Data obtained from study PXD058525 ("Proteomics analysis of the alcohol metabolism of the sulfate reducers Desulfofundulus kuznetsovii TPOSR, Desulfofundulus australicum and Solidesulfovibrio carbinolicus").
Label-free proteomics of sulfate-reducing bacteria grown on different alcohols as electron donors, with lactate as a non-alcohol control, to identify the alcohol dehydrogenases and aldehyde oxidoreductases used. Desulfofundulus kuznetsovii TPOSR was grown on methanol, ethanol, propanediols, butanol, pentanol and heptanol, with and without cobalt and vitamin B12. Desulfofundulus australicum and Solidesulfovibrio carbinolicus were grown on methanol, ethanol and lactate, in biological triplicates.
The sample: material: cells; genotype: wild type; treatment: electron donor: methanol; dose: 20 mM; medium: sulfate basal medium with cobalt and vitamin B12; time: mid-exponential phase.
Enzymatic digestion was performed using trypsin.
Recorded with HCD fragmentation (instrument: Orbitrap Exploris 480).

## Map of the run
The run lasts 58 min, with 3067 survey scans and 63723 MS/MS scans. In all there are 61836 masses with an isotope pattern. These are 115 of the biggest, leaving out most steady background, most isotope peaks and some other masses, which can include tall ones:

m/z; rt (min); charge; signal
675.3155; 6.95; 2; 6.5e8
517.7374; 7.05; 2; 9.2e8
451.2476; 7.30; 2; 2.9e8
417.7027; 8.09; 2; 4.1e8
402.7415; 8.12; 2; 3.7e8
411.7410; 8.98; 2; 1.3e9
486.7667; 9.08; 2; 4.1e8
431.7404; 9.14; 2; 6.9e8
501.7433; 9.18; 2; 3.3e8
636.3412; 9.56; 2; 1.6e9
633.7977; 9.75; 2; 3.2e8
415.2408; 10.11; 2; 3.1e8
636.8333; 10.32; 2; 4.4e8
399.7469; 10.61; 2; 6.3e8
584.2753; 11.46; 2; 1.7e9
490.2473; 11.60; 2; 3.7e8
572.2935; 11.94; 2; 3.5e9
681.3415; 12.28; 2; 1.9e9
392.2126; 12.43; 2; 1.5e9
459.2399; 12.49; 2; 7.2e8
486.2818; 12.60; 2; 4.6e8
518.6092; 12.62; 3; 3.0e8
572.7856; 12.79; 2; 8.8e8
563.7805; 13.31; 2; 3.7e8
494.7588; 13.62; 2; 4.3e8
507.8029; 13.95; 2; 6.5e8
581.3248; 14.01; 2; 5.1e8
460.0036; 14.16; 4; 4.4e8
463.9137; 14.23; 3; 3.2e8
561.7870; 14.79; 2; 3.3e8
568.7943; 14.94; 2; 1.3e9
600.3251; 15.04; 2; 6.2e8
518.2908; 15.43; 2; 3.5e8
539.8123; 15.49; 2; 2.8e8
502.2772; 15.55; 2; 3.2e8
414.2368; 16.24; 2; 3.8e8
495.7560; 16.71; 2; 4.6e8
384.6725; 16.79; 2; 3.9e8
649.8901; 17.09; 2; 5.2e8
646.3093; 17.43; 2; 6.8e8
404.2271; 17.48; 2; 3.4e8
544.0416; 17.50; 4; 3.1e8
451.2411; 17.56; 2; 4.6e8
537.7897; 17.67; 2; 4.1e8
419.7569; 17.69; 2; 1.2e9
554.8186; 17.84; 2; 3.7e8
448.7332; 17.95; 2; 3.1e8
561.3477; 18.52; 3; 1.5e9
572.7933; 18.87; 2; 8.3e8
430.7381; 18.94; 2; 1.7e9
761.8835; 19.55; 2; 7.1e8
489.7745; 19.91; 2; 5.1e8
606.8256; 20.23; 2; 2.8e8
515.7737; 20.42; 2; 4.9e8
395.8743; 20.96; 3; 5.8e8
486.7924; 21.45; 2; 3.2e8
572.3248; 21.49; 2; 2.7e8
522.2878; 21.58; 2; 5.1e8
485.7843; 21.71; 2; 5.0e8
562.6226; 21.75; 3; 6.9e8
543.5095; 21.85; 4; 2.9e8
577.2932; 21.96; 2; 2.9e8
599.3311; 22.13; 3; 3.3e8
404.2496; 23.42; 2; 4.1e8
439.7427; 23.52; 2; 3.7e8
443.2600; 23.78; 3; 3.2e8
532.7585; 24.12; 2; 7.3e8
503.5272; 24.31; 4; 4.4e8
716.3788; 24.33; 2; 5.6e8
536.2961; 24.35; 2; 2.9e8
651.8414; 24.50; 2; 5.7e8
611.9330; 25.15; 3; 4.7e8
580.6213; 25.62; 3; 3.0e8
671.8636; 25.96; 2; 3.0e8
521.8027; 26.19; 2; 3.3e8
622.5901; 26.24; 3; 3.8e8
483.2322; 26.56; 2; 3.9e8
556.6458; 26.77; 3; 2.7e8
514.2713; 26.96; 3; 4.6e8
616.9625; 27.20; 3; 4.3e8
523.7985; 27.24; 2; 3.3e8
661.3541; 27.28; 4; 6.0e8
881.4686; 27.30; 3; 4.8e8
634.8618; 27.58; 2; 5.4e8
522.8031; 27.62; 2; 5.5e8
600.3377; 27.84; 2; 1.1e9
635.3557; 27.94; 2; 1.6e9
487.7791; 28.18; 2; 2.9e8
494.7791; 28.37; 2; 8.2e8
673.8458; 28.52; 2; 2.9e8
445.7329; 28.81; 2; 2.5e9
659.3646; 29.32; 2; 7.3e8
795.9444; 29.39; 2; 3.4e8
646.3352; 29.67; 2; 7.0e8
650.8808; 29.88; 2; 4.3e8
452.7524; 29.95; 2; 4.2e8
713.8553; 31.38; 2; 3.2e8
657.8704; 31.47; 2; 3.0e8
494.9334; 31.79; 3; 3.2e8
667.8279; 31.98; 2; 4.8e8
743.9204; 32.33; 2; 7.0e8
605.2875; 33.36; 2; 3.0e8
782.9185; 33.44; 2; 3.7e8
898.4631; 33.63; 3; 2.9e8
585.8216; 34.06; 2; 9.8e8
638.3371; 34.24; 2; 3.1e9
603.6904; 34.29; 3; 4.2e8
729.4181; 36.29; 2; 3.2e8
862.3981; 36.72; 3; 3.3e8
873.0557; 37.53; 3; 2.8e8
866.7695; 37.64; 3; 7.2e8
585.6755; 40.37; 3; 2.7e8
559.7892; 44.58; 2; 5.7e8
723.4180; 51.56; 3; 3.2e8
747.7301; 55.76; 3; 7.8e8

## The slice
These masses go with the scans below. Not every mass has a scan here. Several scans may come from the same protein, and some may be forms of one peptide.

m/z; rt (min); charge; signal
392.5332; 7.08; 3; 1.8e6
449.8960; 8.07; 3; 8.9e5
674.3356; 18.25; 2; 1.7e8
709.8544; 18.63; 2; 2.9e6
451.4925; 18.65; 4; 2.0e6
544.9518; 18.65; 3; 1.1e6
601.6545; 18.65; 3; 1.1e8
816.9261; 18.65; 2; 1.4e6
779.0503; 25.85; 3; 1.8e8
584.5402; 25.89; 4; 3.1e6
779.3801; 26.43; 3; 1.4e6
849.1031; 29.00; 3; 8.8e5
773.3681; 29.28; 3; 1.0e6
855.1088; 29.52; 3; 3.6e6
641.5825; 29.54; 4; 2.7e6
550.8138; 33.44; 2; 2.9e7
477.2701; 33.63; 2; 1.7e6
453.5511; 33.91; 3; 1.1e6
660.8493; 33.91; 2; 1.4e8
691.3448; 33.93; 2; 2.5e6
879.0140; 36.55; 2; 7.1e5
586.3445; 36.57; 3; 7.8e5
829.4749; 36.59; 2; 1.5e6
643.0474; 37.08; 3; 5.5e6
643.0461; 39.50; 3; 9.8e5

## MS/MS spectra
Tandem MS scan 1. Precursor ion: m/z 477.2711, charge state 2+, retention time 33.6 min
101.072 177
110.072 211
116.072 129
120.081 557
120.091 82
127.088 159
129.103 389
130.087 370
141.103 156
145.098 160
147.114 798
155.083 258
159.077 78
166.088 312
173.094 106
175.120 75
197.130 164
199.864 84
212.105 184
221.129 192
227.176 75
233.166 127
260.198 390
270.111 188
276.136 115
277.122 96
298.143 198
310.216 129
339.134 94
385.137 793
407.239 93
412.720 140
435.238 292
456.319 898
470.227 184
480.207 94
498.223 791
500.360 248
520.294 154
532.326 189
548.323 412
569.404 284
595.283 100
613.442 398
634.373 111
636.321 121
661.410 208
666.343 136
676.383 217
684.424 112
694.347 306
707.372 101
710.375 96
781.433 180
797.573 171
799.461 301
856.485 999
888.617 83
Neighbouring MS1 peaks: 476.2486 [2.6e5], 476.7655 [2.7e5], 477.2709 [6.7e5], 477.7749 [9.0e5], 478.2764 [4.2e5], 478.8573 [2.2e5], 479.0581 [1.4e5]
Fragment annotation: a2 = 127.09 | y1-18 = 129.10 | y1-17 = 130.09 | y1 = 147.11 | b2 = 155.08 | int. PV = 197.13 | y2 = 260.20 | b3 = 270.11 | int. IPV = 310.22 | b4 = 385.14 | y4 = 456.32 | a5 = 470.23 | b5-18 = 480.21 | b5 = 498.22 | y5 = 569.40 | b6 = 595.28 | y6 = 684.42 | b7 = 694.35 | y7 = 799.46 | y8 = 856.49
Best hit: PGDDIPVIK
How sure: 0.99

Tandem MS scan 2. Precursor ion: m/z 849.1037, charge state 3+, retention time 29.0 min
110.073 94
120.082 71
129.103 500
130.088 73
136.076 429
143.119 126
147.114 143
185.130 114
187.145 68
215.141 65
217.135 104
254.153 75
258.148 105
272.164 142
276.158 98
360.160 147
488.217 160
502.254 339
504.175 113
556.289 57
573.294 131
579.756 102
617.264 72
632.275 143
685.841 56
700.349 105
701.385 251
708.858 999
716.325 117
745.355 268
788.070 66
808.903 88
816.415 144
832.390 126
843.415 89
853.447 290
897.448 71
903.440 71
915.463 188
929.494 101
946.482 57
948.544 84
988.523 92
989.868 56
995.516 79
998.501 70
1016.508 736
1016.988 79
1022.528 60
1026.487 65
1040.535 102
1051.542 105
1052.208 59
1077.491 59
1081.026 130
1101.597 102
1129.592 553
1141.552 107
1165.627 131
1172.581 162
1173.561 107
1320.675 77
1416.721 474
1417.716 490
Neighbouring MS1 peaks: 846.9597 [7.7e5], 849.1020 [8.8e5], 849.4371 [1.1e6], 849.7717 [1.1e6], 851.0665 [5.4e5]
Fragment annotation: F immonium = 120.08 | y1-18 = 129.10 | y1-17 = 130.09 | Y immonium = 136.08 | y1 = 147.11 | b2 = 185.13 | b3-18 = 254.15 | y2-18 = 258.15 | b3 = 272.16 | y2 = 276.16 | int. PFD = 360.16 | int. PFDQ = 488.22 | y4 = 502.25 | b11-18^2+ = 556.29 | y5 = 573.29 | y12-17^2+ = 700.35 | y6 = 701.39 | y12^2+ = 708.86 | int. PFDQID = 716.33 | b15^2+ = 808.90 | y7 = 816.42 | precursor-17^3+ = 843.42 | b9 = 853.45 | y8 = 929.49 | a10 = 988.52 | b10-18 = 998.50 | b10 = 1016.51 | y18^2+ = 1016.99 | b19^2+ = 1022.53 | y9-17 = 1040.54 | y19^2+ = 1081.03 | a11 = 1101.60 | b11 = 1129.59 | y10 = 1172.58 | y12 = 1416.72 | y12 iso1 = 1417.72
Best hit: LASLKGN(-17.03)GEYIPFDQIDKAPEEK
How sure: 0.70

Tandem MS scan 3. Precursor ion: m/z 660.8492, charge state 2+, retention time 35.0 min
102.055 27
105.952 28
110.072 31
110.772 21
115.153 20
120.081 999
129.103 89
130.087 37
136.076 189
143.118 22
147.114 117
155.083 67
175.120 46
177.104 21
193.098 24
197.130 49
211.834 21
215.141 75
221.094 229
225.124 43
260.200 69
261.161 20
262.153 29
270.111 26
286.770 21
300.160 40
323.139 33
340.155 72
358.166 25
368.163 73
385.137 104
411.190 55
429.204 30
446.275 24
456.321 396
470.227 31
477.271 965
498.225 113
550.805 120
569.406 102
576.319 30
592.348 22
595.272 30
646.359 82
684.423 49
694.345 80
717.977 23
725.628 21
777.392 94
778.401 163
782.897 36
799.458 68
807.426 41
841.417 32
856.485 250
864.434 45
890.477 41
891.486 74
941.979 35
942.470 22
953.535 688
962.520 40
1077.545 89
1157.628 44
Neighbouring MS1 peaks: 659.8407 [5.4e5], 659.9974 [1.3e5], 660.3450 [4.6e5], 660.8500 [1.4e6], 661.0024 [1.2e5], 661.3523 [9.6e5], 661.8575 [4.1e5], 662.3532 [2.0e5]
Compared with scan 1, this peptide measures about 367.16 Da heavier. Recurring here: that scan's y1, y2, y4, y5, y7 and y8.
Fragment annotation: F immonium = 120.08 | y1-18 = 129.10 | y1-17 = 130.09 | Y immonium = 136.08 | y1 = 147.11 | int. PG = 155.08 | a2 = 193.10 | int. PV = 197.13 | b2 = 221.09 | y2 = 260.20 | int. PGD = 270.11 | b3 = 368.16 | int. PGDD = 385.14 | y4 = 456.32 | y9^2+ = 477.27 | int. PGDDI = 498.23 | y10^2+ = 550.81 | y5 = 569.41 | int. PGDDIP = 595.27 | y7 = 799.46 | y8 = 856.49 | y9 = 953.54 | y11 = 1157.63
Best hit: YGFPGDDIPVIK
How sure: 0.99

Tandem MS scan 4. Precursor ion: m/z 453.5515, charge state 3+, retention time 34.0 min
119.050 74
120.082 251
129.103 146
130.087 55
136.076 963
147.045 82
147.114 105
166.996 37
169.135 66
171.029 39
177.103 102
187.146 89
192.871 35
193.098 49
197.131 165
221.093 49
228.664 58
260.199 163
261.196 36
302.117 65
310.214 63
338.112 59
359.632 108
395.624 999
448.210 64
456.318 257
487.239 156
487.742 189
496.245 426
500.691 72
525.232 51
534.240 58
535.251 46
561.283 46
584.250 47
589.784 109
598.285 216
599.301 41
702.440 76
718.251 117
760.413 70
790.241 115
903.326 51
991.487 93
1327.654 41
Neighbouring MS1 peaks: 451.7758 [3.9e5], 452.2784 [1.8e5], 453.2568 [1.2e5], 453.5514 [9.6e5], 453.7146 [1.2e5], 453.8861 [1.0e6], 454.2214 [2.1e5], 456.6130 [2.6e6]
Relative to scan 3, the neutral mass is about 37.95 Da heavier. Shared peaks include scan 3's b2, y1, y2 and y4. Shifted by that mass, divided by the ion's charge: that scan's y9 to 991.49, y9^2+ to 496.25.
Fragment annotation: F immonium = 120.08 | y1-18 = 129.10 | y1-17 = 130.09 | Y immonium = 136.08 | y1 = 147.11 | int. PV-28 = 169.14 | a2 = 193.10 | int. PV = 197.13 | b2 = 221.09 | y4^2+ = 228.66 | y2 = 260.20 | int. IPV = 310.21 | y4 = 456.32 | y9-18^2+ = 487.24 | y9-18^2+ iso1 = 487.74 | y9^2+ = 496.25 | y11-17^2+ = 589.78 | y11^2+ = 598.29 | b7 = 790.24 | b8 = 903.33 | y9 = 991.49
Best hit: YGFPGDDIPVIK and a calcium ion in place of two protons (+37.947 Da), position not fixed by the fragments
How sure: 0.90

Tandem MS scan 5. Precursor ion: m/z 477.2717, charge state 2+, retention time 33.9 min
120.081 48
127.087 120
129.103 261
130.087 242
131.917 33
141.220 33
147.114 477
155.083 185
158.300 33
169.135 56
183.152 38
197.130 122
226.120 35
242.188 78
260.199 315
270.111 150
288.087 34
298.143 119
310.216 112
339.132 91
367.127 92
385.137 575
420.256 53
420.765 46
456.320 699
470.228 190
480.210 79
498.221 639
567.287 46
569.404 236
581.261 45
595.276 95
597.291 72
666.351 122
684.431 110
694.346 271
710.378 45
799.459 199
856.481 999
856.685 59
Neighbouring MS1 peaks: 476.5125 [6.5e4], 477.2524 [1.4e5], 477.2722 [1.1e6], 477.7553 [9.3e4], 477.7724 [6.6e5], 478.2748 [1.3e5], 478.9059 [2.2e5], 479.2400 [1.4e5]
The same precursor as scan 1 and at about the same time. Recurring here: that scan's b7, y1, y2, y4, y5, y6, y7 and y8.
Fragment annotation: a2 = 127.09 | y1-18 = 129.10 | y1-17 = 130.09 | y1 = 147.11 | b2 = 155.08 | int. PV-28 = 169.14 | int. PV = 197.13 | y2-18 = 242.19 | y2 = 260.20 | b3 = 270.11 | int. IPV = 310.22 | b4-18 = 367.13 | b4 = 385.14 | y4 = 456.32 | a5 = 470.23 | b5-18 = 480.21 | b5 = 498.22 | y5 = 569.40 | b6 = 595.28 | a7 = 666.35 | y6 = 684.43 | b7 = 694.35 | y7 = 799.46 | y8 = 856.48
Best hit: PGDDIPVIK
How sure: 0.99

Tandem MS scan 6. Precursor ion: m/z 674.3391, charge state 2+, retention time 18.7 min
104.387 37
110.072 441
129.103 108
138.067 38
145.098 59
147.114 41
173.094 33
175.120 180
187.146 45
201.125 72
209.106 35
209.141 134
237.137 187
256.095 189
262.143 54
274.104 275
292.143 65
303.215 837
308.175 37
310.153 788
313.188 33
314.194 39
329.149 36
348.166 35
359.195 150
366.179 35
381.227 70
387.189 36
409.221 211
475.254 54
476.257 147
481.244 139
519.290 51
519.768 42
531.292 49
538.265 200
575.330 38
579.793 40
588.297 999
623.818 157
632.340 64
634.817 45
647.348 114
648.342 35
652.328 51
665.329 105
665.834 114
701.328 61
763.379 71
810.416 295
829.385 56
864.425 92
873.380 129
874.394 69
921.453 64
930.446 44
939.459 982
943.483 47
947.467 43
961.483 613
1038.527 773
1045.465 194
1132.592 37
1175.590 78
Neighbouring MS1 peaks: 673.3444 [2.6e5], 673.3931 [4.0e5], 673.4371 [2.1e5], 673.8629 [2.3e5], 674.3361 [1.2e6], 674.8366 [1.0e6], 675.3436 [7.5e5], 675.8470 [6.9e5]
Fragment annotation: H immonium = 110.07 | a2 = 145.10 | b2 = 173.09 | y1 = 175.12 | int. AH = 209.11 | int. HV-28 = 209.14 | int. HV = 237.14 | b3-18 = 292.14 | y2 = 303.22 | int. AHV = 308.18 | b3 = 310.15 | int. HVE-18 = 348.17 | int. HVE = 366.18 | a4 = 381.23 | b4 = 409.22 | y4 = 519.29 | y8^2+ = 519.77 | b5 = 538.27 | y9^2+ = 588.30 | y10^2+ = 623.82 | y5 = 647.35 | precursor-18^2+ = 665.33 | precursor-17^2+ = 665.83 | b6 = 701.33 | y6 = 810.42 | b7 = 829.39 | y7-18 = 921.45 | b8 = 930.45 | y7 = 939.46 | y8 = 1038.53 | b9 = 1045.47 | y9 = 1175.59
Best hit: TAHVEYQTDKR
How sure: 0.99

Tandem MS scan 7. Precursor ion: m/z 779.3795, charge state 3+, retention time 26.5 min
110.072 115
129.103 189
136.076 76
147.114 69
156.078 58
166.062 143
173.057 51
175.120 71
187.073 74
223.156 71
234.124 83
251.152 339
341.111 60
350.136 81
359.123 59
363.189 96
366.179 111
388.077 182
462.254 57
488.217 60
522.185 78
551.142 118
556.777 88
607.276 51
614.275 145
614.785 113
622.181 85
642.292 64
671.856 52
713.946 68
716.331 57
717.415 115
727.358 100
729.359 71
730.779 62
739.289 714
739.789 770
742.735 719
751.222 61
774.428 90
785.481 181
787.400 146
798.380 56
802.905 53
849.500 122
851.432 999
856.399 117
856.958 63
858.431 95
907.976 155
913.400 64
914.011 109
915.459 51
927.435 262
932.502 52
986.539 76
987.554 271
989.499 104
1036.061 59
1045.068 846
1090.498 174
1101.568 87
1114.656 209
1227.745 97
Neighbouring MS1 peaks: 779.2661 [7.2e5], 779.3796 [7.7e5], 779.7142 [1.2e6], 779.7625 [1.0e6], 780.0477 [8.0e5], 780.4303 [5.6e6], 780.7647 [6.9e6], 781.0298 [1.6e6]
Fragment annotation: Y immonium = 136.08 | b2 = 173.06 | y1 = 175.12 | b4-18 = 341.11 | int. GEY = 350.14 | b4 = 359.12 | int. PFDQ = 488.22 | b5 = 522.19 | y11^2+ = 671.86 | int. PFDQID = 716.33 | y6 = 787.40 | y13^2+ = 802.91 | y14^2+ = 851.43 | y7 = 858.43 | y15^2+ = 907.98 | y8 = 986.54 | y16^2+ = 989.50 | y9 = 1101.57
Best hit: GN(+0.98)GEYIPFDQIDKAPEEKER
How sure: 0.98

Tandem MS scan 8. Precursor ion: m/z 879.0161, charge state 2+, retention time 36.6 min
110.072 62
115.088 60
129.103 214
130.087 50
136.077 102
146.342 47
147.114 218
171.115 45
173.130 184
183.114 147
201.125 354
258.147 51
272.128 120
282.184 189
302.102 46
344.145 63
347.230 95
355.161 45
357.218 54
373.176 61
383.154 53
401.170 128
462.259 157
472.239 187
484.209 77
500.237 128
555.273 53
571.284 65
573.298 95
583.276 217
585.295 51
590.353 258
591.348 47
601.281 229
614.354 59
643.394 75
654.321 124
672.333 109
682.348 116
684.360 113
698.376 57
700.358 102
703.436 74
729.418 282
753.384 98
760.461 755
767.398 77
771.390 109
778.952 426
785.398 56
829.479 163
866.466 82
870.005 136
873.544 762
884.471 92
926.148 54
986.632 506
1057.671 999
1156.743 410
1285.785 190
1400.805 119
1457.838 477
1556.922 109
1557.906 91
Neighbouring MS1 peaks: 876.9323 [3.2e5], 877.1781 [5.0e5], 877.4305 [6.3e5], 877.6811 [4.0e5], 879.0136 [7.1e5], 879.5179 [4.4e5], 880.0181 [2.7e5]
Fragment annotation: y1-18 = 129.10 | y1-17 = 130.09 | y1 = 147.11 | int. VA = 171.12 | a2 = 173.13 | b2-18 = 183.11 | b2 = 201.13 | int. TVG = 258.15 | int. VGD = 272.13 | b3-18 = 282.18 | int. GDE = 302.10 | int. DEV = 344.15 | y3 = 347.23 | b4 = 357.22 | int. TVGD = 373.18 | int. VGDE = 401.17 | y4 = 462.26 | b5 = 472.24 | b6-18 = 583.28 | y5 = 590.35 | b6 = 601.28 | y12^2+ = 643.39 | b7-18 = 682.35 | b7 = 700.36 | y6 = 703.44 | y14^2+ = 729.42 | b8-18 = 753.38 | y7 = 760.46 | b8 = 771.39 | y15^2+ = 778.95 | y16^2+ = 829.48 | b9-18 = 866.47 | precursor-18^2+ = 870.01 | y8 = 873.54 | b9 = 884.47 | y9 = 986.63 | y10 = 1057.67 | y11 = 1156.74 | y12 = 1285.79 | y13 = 1400.81 | y14 = 1457.84 | y15 = 1556.92
Best hit: VTVGDEVAIIGIKDTVK
How sure: 0.99

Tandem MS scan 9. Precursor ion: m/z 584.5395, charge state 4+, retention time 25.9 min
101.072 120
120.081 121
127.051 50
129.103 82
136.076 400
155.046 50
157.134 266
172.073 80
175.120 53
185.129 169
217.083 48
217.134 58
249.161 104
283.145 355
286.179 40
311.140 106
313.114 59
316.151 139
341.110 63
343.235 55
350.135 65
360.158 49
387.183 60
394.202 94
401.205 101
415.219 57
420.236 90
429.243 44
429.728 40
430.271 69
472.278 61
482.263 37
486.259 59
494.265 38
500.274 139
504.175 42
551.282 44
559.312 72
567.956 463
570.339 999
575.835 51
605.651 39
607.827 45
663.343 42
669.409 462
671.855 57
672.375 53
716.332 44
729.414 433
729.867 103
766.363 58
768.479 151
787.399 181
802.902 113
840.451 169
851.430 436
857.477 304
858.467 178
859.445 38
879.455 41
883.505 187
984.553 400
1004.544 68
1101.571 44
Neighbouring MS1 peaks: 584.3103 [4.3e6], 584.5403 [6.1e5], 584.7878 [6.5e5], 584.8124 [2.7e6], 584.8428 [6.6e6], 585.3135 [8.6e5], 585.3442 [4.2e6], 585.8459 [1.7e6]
Compared with scan 7, the neutral mass is about 0.99 Da lighter. Recurring here: scan 7's y1, y6, y11^2+, y13^2+ and y14^2+. Moved by the same mass: scan 7's b2 to 172.07.
Fragment annotation: Q immonium = 101.07 | F immonium = 120.08 | Y immonium = 136.08 | b2-17 = 155.05 | b2 = 172.07 | y1 = 175.12 | b4-17 = 341.11 | int. GEY = 350.14 | int. PFD = 360.16 | y6^2+ = 394.20 | b5-17 = 504.18 | y9^2+ = 551.28 | y14^3+ = 567.96 | y15^3+ = 605.65 | y10^2+ = 607.83 | y11-17^2+ = 663.34 | y11^2+ = 671.86 | int. PFDQID = 716.33 | b14-17^2+ = 766.36 | y6 = 787.40 | y13^2+ = 802.90 | y14^2+ = 851.43
Best hit: GNGEYIPFDQIDKAPEEKER
How sure: 0.90
Probably co-isolated: AITDVVPGQIR (2+, m/z 584.84): b2 = 185.13 | b3 = 286.18 | b4 = 401.21 | b5 = 500.27 | y5 = 570.34 | y6 = 669.41 | y7 = 768.48 | y8 = 883.51 | y9 = 984.55

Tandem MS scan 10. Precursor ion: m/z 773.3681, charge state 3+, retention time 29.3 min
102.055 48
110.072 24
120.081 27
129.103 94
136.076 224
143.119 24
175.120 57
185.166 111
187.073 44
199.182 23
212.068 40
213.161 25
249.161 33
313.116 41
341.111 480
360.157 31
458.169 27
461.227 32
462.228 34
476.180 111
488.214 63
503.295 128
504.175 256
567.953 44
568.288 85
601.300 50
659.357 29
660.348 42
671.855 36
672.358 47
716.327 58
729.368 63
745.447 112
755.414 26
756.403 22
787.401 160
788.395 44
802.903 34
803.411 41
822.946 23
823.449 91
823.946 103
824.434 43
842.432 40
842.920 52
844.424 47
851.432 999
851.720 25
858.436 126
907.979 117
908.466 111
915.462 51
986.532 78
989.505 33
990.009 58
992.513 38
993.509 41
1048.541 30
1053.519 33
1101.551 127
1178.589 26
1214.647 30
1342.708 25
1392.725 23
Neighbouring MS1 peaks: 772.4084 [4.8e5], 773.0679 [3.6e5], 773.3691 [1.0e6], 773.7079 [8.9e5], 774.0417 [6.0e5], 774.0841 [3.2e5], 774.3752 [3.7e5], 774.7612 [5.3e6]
Fragment annotation: E immonium = 102.06 | F immonium = 120.08 | Y immonium = 136.08 | y1 = 175.12 | int. GE = 187.07 | b3 = 212.07 | a4 = 313.12 | b4 = 341.11 | int. PFD = 360.16 | a5 = 476.18 | int. PFDQ = 488.21 | b5 = 504.18 | int. PFDQI = 601.30 | y11^2+ = 671.86 | y11^2+ iso1 = 672.36 | int. PFDQID = 716.33 | y12^2+ = 729.37 | y6 = 787.40 | y13^2+ = 802.90 | y13^2+ iso1 = 803.41 | y14-18^2+ = 842.43 | y14-17^2+ = 842.92 | y14^2+ = 851.43 | y7 = 858.44 | y15^2+ = 907.98 | y8 = 986.53 | y16^2+ = 989.51 | y16^2+ iso1 = 990.01 | y9 = 1101.55 | y10 = 1214.65 | y11 = 1342.71
Best hit: GN(-17.03)GEYIPFDQIDKAPEEKER
How sure: 0.40

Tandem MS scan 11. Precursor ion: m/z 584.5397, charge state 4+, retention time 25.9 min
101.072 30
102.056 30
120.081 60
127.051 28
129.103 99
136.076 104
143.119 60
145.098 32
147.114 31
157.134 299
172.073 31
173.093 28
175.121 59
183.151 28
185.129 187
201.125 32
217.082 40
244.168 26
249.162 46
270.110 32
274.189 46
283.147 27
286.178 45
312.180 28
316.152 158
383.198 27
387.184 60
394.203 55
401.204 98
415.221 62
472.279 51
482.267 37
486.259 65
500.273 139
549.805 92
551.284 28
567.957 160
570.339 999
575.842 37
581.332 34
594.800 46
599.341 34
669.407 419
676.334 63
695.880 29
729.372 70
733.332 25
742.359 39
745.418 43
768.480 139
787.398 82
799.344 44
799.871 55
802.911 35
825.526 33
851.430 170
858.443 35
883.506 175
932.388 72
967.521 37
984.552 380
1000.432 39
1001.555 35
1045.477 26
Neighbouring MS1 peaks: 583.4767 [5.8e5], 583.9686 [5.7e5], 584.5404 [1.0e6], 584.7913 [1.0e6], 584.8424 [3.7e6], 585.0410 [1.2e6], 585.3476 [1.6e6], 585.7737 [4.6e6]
The same precursor as scan 9 and at about the same time. The peaks in common include that scan's b2, y1, y6, y6^2+, y9^2+, y13^2+, y14^2+ and y14^3+.
Fragment annotation: Q immonium = 101.07 | E immonium = 102.06 | F immonium = 120.08 | Y immonium = 136.08 | b2 = 172.07 | y1 = 175.12 | y6^2+ = 394.20 | y9^2+ = 551.28 | y14^3+ = 567.96 | y12^2+ = 729.37 | y6 = 787.40 | y13^2+ = 802.91 | y14^2+ = 851.43 | y7 = 858.44
Best hit: GNGEYIPFDQIDKAPEEKER
How sure: 0.90
Probably co-isolated: AITDVVPGQIR (2+, m/z 584.84): b2 = 185.13 | b3 = 286.18 | b4 = 401.20 | b5 = 500.27 | y5 = 570.34 | b6 = 599.34 | y6 = 669.41 | y7 = 768.48 | y8 = 883.51 | y9 = 984.55

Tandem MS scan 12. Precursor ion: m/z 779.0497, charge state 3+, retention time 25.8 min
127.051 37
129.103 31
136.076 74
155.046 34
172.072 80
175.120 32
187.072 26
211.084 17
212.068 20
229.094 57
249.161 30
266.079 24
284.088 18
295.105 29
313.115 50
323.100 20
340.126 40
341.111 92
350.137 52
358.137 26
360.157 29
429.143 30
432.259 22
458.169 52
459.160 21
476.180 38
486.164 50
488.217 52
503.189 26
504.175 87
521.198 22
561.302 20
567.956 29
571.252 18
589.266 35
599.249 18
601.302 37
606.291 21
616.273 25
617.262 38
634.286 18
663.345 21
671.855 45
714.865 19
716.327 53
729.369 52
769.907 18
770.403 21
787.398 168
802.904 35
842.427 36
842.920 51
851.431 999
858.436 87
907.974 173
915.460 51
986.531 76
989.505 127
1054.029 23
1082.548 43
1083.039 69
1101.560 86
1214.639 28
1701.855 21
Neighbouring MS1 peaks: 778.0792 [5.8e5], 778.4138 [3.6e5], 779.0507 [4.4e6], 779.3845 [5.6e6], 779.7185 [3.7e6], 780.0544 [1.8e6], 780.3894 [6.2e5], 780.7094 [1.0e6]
Same neutral mass as scan 9, at another charge and at about the same time. The peaks in common include scan 9's b2, y1, y6, y11^2+, y13^2+ and y14^2+.
Fragment annotation: Y immonium = 136.08 | b2-17 = 155.05 | b2 = 172.07 | y1 = 175.12 | int. GE = 187.07 | b3-18 = 211.08 | b3-17 = 212.07 | b3 = 229.09 | b4-18 = 340.13 | b4-17 = 341.11 | int. GEY = 350.14 | b4 = 358.14 | int. PFD = 360.16 | y3 = 432.26 | int. PFDQ = 488.22 | b5-18 = 503.19 | b5-17 = 504.18 | b5 = 521.20 | y4 = 561.30 | int. PFDQI = 601.30 | a6 = 606.29 | b6-18 = 616.27 | b6-17 = 617.26 | b6 = 634.29 | y11-17^2+ = 663.35 | y11^2+ = 671.86 | int. PFDQID = 716.33 | y12^2+ = 729.37 | y6 = 787.40 | y13^2+ = 802.90 | y14-18^2+ = 842.43 | y14-17^2+ = 842.92 | y14^2+ = 851.43 | y7 = 858.44 | y15^2+ = 907.97 | y8 = 986.53 | y16^2+ = 989.51 | y17^2+ = 1054.03 | y9 = 1101.56 | y10 = 1214.64 | y14 = 1701.86
Best hit: GNGEYIPFDQIDKAPEEKER
How sure: 0.99

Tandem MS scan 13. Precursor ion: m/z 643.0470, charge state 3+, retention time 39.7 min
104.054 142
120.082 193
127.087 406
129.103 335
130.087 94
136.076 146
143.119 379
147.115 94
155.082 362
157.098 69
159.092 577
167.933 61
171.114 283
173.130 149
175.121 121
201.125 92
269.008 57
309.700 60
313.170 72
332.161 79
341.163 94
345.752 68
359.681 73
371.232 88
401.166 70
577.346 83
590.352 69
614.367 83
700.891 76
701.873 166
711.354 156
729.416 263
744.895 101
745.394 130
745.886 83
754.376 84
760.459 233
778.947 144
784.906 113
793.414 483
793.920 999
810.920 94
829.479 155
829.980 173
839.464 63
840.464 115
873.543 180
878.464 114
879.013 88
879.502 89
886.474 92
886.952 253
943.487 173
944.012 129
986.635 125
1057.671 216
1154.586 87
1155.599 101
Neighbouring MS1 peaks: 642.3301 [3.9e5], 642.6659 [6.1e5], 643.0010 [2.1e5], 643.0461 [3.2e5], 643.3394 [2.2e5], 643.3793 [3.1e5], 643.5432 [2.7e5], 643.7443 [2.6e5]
Relative to scan 8, this peptide measures about 170.10 Da heavier. The peaks in common include that scan's y5, y7, y8, y9, y10, y14^2+, y15^2+ and y16^2+. Moved by the same mass: scan 8's b2 to 371.23 (b4 here).
Fragment annotation: y1-18 = 129.10 | y1-17 = 130.09 | a2 = 143.12 | y1 = 147.12 | b2 = 171.11 | b4 = 371.23 | y5 = 590.35 | y13^2+ = 700.89 | y14^2+ = 729.42 | y7 = 760.46 | y15^2+ = 778.95 | y16^2+ = 829.48 | y16^2+ iso1 = 829.98 | y8 = 873.54 | y17^2+ = 879.01 | y9 = 986.64 | y10 = 1057.67
Best hit: GIVTVGDEVAIIGIKDTVK
How sure: 0.99

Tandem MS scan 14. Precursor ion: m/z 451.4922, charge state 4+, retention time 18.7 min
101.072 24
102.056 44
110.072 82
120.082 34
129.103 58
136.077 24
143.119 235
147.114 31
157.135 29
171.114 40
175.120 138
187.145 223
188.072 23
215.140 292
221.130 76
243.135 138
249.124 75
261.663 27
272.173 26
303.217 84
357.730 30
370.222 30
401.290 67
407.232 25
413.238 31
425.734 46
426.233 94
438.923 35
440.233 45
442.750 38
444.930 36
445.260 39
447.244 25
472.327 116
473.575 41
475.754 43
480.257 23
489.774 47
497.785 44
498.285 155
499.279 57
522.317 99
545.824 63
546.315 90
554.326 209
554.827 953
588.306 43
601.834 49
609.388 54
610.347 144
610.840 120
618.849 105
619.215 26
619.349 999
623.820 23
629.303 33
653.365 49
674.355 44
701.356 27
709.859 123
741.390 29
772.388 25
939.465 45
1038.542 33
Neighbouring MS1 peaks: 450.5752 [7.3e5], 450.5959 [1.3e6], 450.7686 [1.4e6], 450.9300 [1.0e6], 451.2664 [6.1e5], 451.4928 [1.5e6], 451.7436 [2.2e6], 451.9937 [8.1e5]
Relative to scan 6, the neutral mass is about 455.28 Da heavier. Shared peaks include scan 6's y1, y2, y7 and y10^2+.
Fragment annotation: Q immonium = 101.07 | E immonium = 102.06 | H immonium = 110.07 | Y immonium = 136.08 | a2 = 143.12 | b2 = 171.11 | y1 = 175.12 | y2 = 303.22 | y12^3+ = 473.58 | y10^2+ = 623.82 | y12^2+ = 709.86 | y7 = 939.47
Best hit: GITIATAHVEYQTDKR
How sure: 0.90

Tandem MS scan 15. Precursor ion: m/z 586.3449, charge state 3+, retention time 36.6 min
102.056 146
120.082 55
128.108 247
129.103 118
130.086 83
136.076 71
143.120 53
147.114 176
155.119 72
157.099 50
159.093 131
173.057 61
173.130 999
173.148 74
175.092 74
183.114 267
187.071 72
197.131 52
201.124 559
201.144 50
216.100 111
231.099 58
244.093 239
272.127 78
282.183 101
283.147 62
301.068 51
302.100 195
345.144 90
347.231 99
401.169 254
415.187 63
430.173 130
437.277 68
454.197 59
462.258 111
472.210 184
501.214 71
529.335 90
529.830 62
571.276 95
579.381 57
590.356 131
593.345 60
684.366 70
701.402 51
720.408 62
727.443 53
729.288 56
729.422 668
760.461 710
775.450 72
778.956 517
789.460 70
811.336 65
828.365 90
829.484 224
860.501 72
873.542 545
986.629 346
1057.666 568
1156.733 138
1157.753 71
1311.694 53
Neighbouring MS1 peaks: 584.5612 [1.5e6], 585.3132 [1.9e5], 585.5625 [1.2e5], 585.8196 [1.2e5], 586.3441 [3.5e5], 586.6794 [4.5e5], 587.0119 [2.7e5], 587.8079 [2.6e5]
The same neutral mass as scan 8, at another charge and at about the same time. Shared peaks include scan 8's y7, y8, y9, y10, y11, y14^2+, y15^2+ and y16^2+.
Fragment annotation: E immonium = 102.06 | y1-18 = 129.10 | y1-17 = 130.09 | y1 = 147.11 | int. VG = 157.10 | int. GD = 173.06 | a2 = 173.13 | b2-18 = 183.11 | b2 = 201.12 | int. VGD = 272.13 | b3-18 = 282.18 | int. GDE = 302.10 | y3 = 347.23 | int. VGDE = 401.17 | int. DEVA = 415.19 | y8^2+ = 437.28 | y4 = 462.26 | y10^2+ = 529.34 | y5 = 590.36 | y14-18^2+ = 720.41 | y14^2+ = 729.42 | y7 = 760.46 | y15^2+ = 778.96 | y16^2+ = 829.48 | y8 = 873.54 | y9 = 986.63 | y10 = 1057.67 | y11 = 1156.73
Best hit: VTVGDEVAIIGIKDTVK
How sure: 0.99

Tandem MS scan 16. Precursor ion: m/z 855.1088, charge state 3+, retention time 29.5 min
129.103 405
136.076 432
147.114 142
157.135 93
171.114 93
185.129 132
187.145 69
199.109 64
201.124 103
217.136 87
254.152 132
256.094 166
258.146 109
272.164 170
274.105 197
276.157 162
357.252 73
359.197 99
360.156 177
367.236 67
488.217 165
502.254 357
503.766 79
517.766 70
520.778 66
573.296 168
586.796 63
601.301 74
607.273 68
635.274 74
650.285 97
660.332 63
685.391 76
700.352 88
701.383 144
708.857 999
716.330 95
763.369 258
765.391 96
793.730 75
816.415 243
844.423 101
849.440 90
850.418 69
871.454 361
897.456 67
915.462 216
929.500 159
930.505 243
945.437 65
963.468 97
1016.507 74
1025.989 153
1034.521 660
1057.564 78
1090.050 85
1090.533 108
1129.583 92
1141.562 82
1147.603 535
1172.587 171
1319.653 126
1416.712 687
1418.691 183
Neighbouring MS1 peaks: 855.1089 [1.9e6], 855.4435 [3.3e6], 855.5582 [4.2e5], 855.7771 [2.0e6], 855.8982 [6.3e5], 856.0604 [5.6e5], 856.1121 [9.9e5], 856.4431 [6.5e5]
Fragment annotation: y1-18 = 129.10 | Y immonium = 136.08 | y1 = 147.11 | a2 = 157.14 | b2 = 185.13 | int. SL = 201.12 | b3-18 = 254.15 | y2-18 = 258.15 | b3 = 272.16 | y2 = 276.16 | int. PFD = 360.16 | b4-18 = 367.24 | int. PFDQ = 488.22 | y4 = 502.25 | b10^2+ = 517.77 | y5 = 573.30 | y10^2+ = 586.80 | int. PFDQI = 601.30 | y11^2+ = 660.33 | b7 = 685.39 | y6 = 701.38 | y12^2+ = 708.86 | int. PFDQID = 716.33 | y21^3+ = 793.73 | y7 = 816.42 | b9 = 871.45 | y8 = 929.50 | b10-18 = 1016.51 | y18^2+ = 1025.99 | b10 = 1034.52 | y9 = 1057.56 | b11 = 1147.60 | y10 = 1172.59 | y11 = 1319.65 | y12 = 1416.71
Best hit: LASLKGN(+0.98)GEYIPFDQIDKAPEEK
How sure: 0.95

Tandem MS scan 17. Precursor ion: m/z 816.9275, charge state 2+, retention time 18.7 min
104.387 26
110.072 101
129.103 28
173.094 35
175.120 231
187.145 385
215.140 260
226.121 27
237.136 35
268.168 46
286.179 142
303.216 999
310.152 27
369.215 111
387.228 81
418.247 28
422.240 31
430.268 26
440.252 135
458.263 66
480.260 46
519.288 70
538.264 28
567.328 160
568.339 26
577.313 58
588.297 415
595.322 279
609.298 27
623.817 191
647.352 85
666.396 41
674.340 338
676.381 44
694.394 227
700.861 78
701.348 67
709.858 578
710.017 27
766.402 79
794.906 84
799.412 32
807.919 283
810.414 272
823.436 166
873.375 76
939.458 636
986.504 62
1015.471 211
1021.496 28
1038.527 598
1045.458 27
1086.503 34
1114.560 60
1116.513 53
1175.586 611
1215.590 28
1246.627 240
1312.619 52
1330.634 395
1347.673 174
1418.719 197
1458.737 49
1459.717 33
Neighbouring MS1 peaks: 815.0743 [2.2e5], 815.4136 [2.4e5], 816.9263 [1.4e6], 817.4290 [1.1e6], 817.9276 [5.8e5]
Compared with scan 14, the neutral mass is about 170.10 Da lighter. The two peak together, so the shorter may have broken off the longer in the ion source. Recurring here: scan 14's y1, y2, y7, y10^2+ and y12^2+.
Fragment annotation: H immonium = 110.07 | int. AT = 173.09 | y1 = 175.12 | a2 = 187.15 | b2 = 215.14 | int. HV = 237.14 | b3-18 = 268.17 | b3 = 286.18 | y2 = 303.22 | int. TAH = 310.15 | b4-18 = 369.22 | b4 = 387.23 | y3 = 418.25 | a5 = 430.27 | b5-18 = 440.25 | b5 = 458.26 | y4 = 519.29 | a6 = 567.33 | b6-18 = 577.31 | y9^2+ = 588.30 | b6 = 595.32 | y10^2+ = 623.82 | y5 = 647.35 | a7 = 666.40 | y11^2+ = 674.34 | b7-18 = 676.38 | b7 = 694.39 | y12-17^2+ = 701.35 | y12^2+ = 709.86 | y13^2+ = 766.40 | precursor-18^2+ = 807.92 | y6 = 810.41 | b8 = 823.44 | y7 = 939.46 | b9 = 986.50 | y8-17 = 1021.50 | y8 = 1038.53 | b10 = 1114.56 | y9 = 1175.59 | y10 = 1246.63 | b12-18 = 1312.62 | b12 = 1330.63 | y11 = 1347.67 | y12 = 1418.72 | b13 = 1458.74
Best hit: TIATAHVEYQTDKR
How sure: 0.99

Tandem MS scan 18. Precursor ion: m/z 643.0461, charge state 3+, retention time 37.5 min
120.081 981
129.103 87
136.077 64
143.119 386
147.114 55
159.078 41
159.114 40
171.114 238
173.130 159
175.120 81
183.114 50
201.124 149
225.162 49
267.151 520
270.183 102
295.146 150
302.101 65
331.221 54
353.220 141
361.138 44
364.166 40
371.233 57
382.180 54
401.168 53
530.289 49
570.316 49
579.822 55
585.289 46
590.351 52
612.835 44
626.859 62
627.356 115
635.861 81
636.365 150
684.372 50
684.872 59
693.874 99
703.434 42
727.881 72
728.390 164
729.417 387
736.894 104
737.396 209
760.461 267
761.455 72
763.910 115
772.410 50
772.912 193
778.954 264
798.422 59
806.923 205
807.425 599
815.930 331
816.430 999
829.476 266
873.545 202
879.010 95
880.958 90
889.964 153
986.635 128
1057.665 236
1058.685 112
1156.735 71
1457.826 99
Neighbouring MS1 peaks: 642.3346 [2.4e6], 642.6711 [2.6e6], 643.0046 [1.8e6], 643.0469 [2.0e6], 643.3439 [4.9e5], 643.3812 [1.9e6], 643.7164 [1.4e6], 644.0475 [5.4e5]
The same precursor as scan 13, but 2 min earlier. Shared peaks include scan 13's y7, y8, y9, y10, y14^2+, y15^2+, y16^2+ and y17^2+.
Fragment annotation: y1-18 = 129.10 | a2 = 143.12 | y1 = 147.11 | b2 = 171.11 | b3 = 270.18 | int. GDE = 302.10 | b4-18 = 353.22 | b4 = 371.23 | int. VGDE = 401.17 | y5 = 590.35 | y6 = 703.43 | y14^2+ = 729.42 | y7 = 760.46 | y15^2+ = 778.95 | y16^2+ = 829.48 | y8 = 873.55 | y17^2+ = 879.01 | y9 = 986.64 | y10 = 1057.67 | y11 = 1156.74 | y14 = 1457.83
Best hit: GIVTVGDEVAIIGIKDTVK
How sure: 0.99

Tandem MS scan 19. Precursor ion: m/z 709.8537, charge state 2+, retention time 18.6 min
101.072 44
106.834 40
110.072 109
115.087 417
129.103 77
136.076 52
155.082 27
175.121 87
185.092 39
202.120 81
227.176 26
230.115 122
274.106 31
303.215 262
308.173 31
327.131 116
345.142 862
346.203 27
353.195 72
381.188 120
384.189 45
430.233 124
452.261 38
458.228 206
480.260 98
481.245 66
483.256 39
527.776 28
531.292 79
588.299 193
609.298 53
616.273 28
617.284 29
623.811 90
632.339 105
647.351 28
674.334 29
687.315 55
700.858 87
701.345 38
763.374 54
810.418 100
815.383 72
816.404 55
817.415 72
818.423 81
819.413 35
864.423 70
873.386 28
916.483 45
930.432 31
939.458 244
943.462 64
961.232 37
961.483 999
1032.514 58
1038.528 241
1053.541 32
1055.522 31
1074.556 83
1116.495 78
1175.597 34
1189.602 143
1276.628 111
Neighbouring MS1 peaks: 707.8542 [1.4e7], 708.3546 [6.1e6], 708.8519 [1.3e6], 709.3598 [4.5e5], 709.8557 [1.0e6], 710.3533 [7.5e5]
Relative to scan 6, this peptide measures about 71.03 Da heavier. Recurring here: scan 6's y2, y5, y6, y7, y8, y9, y9^2+ and y10^2+. Moved by the same mass: that scan's b3 to 381.19 (b4 here), b4 to 480.26 (b5 here), b5 to 609.30 (b6 here), b9 to 1116.50 (b10 here).
Fragment annotation: Q immonium = 101.07 | H immonium = 110.07 | Y immonium = 136.08 | b2-18 = 155.08 | y1 = 175.12 | y2 = 303.22 | int. AHV = 308.17 | int. QTD-18 = 327.13 | int. QTD = 345.14 | a4 = 353.20 | b4 = 381.19 | a5 = 452.26 | b5 = 480.26 | y9^2+ = 588.30 | b6 = 609.30 | y10^2+ = 623.81 | y5 = 647.35 | y11^2+ = 674.33 | precursor-18^2+ = 700.86 | precursor-17^2+ = 701.35 | y6 = 810.42 | y7 = 939.46 | y8 = 1038.53 | b10 = 1116.50 | y9 = 1175.60
Best hit: ATAHVEYQTDKR
How sure: 0.90

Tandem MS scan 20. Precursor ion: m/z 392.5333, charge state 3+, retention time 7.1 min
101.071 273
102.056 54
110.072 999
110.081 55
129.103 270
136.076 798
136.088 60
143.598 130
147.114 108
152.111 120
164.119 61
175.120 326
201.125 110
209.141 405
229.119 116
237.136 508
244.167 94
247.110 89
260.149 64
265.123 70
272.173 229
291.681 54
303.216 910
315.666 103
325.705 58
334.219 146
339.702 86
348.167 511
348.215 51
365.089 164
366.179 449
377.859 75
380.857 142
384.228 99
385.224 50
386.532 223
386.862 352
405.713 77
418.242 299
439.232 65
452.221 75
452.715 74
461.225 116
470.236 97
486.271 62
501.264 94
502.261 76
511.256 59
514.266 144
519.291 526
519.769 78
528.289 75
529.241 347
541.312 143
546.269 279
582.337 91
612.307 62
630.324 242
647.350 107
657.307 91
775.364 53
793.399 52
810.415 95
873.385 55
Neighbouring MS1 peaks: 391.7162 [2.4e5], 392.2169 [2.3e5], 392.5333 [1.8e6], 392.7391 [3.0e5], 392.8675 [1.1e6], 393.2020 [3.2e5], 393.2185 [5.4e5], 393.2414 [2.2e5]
Against scan 6, this peptide measures about 172.09 Da lighter. Recurring here: scan 6's y1, y2, y4, y5, y6 and y8^2+. Shifted by that mass: scan 6's b4 to 237.14 (b2 here), b5 to 366.18 (b3 here), b6 to 529.24 (b4 here), b7 to 657.31 (b5 here), b9 to 873.39 (b7 here).
Fragment annotation: Q immonium = 101.07 | E immonium = 102.06 | H immonium = 110.07 | Y immonium = 136.08 | y2-17^2+ = 143.60 | y2^2+ = 152.11 | y1 = 175.12 | int. VE-28 = 201.13 | a2 = 209.14 | int. VE = 229.12 | b2 = 237.14 | y4^2+ = 260.15 | b4^2+ = 265.12 | y2 = 303.22 | y5-17^2+ = 315.67 | b3-18 = 348.17 | b3 = 366.18 | precursor-18^3+ = 386.53 | precursor-17^3+ = 386.86 | y6^2+ = 405.71 | y3 = 418.24 | y7-18^2+ = 461.23 | y7^2+ = 470.24 | y4-17 = 502.26 | y8-17^2+ = 511.26 | y4 = 519.29 | y8^2+ = 519.77 | b4 = 529.24 | y5-17 = 630.32 | y5 = 647.35 | b5 = 657.31 | y6 = 810.42 | b7 = 873.39
Best hit: HVEYQTDKR
How sure: 0.99

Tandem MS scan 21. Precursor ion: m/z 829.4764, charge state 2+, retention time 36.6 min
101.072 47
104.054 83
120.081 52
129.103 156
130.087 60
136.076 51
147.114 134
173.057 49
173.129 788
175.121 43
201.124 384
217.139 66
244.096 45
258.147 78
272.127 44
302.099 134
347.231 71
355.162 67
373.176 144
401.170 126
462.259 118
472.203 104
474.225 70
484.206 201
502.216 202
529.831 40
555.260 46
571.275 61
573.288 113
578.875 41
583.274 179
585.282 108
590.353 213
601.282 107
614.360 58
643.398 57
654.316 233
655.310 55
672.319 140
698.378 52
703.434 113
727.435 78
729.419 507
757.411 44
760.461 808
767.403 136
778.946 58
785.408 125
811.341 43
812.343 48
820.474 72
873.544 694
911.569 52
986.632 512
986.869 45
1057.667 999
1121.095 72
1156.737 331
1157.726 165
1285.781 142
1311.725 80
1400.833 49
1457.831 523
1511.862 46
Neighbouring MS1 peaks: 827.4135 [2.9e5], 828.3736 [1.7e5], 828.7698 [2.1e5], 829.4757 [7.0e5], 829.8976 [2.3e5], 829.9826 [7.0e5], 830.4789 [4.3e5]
Compared with scan 15, the neutral mass is about 99.07 Da lighter. The two peak together, so the shorter may have broken off the longer in the ion source. The peaks in common include scan 15's y5, y7, y8, y9, y10, y11, y14^2+ and y15^2+.
Fragment annotation: y1-18 = 129.10 | y1-17 = 130.09 | y1 = 147.11 | int. GD = 173.06 | a2 = 173.13 | b2 = 201.12 | b3 = 258.15 | int. VGD = 272.13 | int. GDE = 302.10 | y3 = 347.23 | b4-18 = 355.16 | b4 = 373.18 | int. VGDE = 401.17 | y4 = 462.26 | a5 = 474.23 | b5-18 = 484.21 | b5 = 502.22 | a6 = 573.29 | y11^2+ = 578.88 | b6-18 = 583.27 | y5 = 590.35 | b6 = 601.28 | y12^2+ = 643.40 | b7-18 = 654.32 | b7 = 672.32 | b14-17^2+ = 698.38 | y6 = 703.43 | y14^2+ = 729.42 | a8 = 757.41 | y7 = 760.46 | b8-18 = 767.40 | y15^2+ = 778.95 | b8 = 785.41 | precursor-18^2+ = 820.47 | y8 = 873.54 | y9 = 986.63 | y10 = 1057.67 | y11 = 1156.74 | y12 = 1285.78 | b13 = 1311.73 | y14 = 1457.83
Best hit: TVGDEVAIIGIKDTVK
How sure: 0.99

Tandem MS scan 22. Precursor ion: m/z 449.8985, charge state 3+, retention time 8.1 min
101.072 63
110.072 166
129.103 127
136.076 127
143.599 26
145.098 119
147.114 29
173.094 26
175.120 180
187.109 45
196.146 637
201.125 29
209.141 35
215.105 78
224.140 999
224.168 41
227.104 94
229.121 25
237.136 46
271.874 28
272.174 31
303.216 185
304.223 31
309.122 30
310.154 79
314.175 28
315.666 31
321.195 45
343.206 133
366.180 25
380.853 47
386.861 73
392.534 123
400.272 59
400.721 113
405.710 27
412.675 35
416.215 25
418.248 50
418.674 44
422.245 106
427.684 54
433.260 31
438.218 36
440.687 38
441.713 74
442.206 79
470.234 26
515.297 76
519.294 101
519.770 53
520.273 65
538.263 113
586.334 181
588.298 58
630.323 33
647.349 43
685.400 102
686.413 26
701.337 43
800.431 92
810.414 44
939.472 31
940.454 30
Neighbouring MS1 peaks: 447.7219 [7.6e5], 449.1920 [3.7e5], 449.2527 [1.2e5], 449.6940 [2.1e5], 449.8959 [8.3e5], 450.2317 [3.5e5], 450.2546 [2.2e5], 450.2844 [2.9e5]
The same neutral mass as scan 6, in a different charge state, but 11 min earlier. The peaks in common include scan 6's y1, y2, y4, y5, y6, y7, y8^2+ and y9^2+.
Fragment annotation: Q immonium = 101.07 | H immonium = 110.07 | Y immonium = 136.08 | y2-17^2+ = 143.60 | a2 = 145.10 | b2 = 173.09 | y1 = 175.12 | y2 = 303.22 | b3 = 310.15 | y5-17^2+ = 315.67 | int. HVE = 366.18 | y9^3+ = 392.53 | y6^2+ = 405.71 | y10^3+ = 416.22 | y3 = 418.25 | y7^2+ = 470.23 | y4 = 519.29 | y8^2+ = 519.77 | y8^2+ iso1 = 520.27 | b5 = 538.26 | y9^2+ = 588.30 | y5-17 = 630.32 | y5 = 647.35 | b6 = 701.34 | y6 = 810.41 | y7 = 939.47
Best hit: TAHVEYQTDKR
How sure: 0.99

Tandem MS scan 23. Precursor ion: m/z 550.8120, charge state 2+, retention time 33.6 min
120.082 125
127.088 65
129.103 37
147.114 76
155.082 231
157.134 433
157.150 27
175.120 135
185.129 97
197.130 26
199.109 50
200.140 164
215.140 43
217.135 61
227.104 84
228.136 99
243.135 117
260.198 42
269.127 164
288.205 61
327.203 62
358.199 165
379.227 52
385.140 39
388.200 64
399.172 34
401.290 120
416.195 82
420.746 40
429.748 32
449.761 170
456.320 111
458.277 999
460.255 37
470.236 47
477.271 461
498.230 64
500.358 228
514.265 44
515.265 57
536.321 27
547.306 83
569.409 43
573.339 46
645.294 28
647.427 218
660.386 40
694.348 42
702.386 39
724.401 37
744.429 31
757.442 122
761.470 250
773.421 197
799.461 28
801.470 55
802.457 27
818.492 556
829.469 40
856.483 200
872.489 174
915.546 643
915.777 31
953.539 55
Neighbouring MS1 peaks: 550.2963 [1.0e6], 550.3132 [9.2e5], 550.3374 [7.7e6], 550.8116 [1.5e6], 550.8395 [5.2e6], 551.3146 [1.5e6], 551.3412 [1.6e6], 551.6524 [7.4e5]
Relative to scan 5, the neutral mass is about 147.08 Da heavier. Recurring here: that scan's y1, y2, y4, y5, y7 and y8. Shifted by that mass: that scan's b5 to 645.29 (b6 here).
Fragment annotation: F immonium = 120.08 | y1-18 = 129.10 | y1 = 147.11 | a2 = 217.14 | y2 = 260.20 | b4-18 = 399.17 | y4 = 456.32 | y9^2+ = 477.27 | y5 = 569.41 | b6 = 645.29 | y7 = 799.46 | y8 = 856.48 | y9 = 953.54
Best hit: FPGDDIPVIK
How sure: 0.90

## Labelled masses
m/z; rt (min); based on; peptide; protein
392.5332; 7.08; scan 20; HVEYQTDKR; tuf
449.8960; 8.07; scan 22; TAHVEYQTDKR; tuf
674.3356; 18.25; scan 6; TAHVEYQTDKR; tuf
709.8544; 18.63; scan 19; ATAHVEYQTDKR; tuf
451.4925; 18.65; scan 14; GITIATAHVEYQTDKR; tuf
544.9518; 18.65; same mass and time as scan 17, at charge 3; TIATAHVEYQTDKR; tuf
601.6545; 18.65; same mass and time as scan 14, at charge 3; GITIATAHVEYQTDKR; tuf
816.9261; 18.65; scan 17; TIATAHVEYQTDKR; tuf
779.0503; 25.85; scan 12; GNGEYIPFDQIDKAPEEKER; tuf
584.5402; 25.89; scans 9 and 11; GNGEYIPFDQIDKAPEEKER; tuf
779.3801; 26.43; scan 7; GN(+0.98)GEYIPFDQIDKAPEEKER; tuf
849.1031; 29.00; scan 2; LASLKGN(-17.03)GEYIPFDQIDKAPEEK (uncertain); tuf, if the peptide is right
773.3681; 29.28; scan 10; GN(-17.03)GEYIPFDQIDKAPEEKER (only a guess); tuf, if the peptide is right
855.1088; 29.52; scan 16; LASLKGN(+0.98)GEYIPFDQIDKAPEEK; tuf
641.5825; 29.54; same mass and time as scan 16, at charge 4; LASLKGN(+0.98)GEYIPFDQIDKAPEEK; tuf
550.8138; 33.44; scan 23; FPGDDIPVIK; tuf
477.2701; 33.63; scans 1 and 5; PGDDIPVIK; tuf
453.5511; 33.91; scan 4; YGFPGDDIPVIK plus a calcium ion in place of two protons (+37.947 Da), site not determined; tuf
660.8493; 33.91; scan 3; YGFPGDDIPVIK; tuf
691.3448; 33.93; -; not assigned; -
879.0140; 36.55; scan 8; VTVGDEVAIIGIKDTVK; tuf
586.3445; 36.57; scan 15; VTVGDEVAIIGIKDTVK; tuf
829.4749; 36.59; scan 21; TVGDEVAIIGIKDTVK; tuf
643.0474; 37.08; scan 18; GIVTVGDEVAIIGIKDTVK; tuf
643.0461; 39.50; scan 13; GIVTVGDEVAIIGIKDTVK; tuf

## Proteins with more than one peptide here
- Scans 1, 3, 4, 5, 6, 7, 8, 9, 11, 12, 13, 14, 15, 16, 17, 18, 19, 20, 21, 22 and 23: 13 peptides of Elongation factor Tu (tuf, A0A4P6HN18, Solidesulfovibrio carbinolicus). These scans cover residues 35-75, 161-172 and 238-256 of its 397 residues. Scans 2 and 10 may belong here too.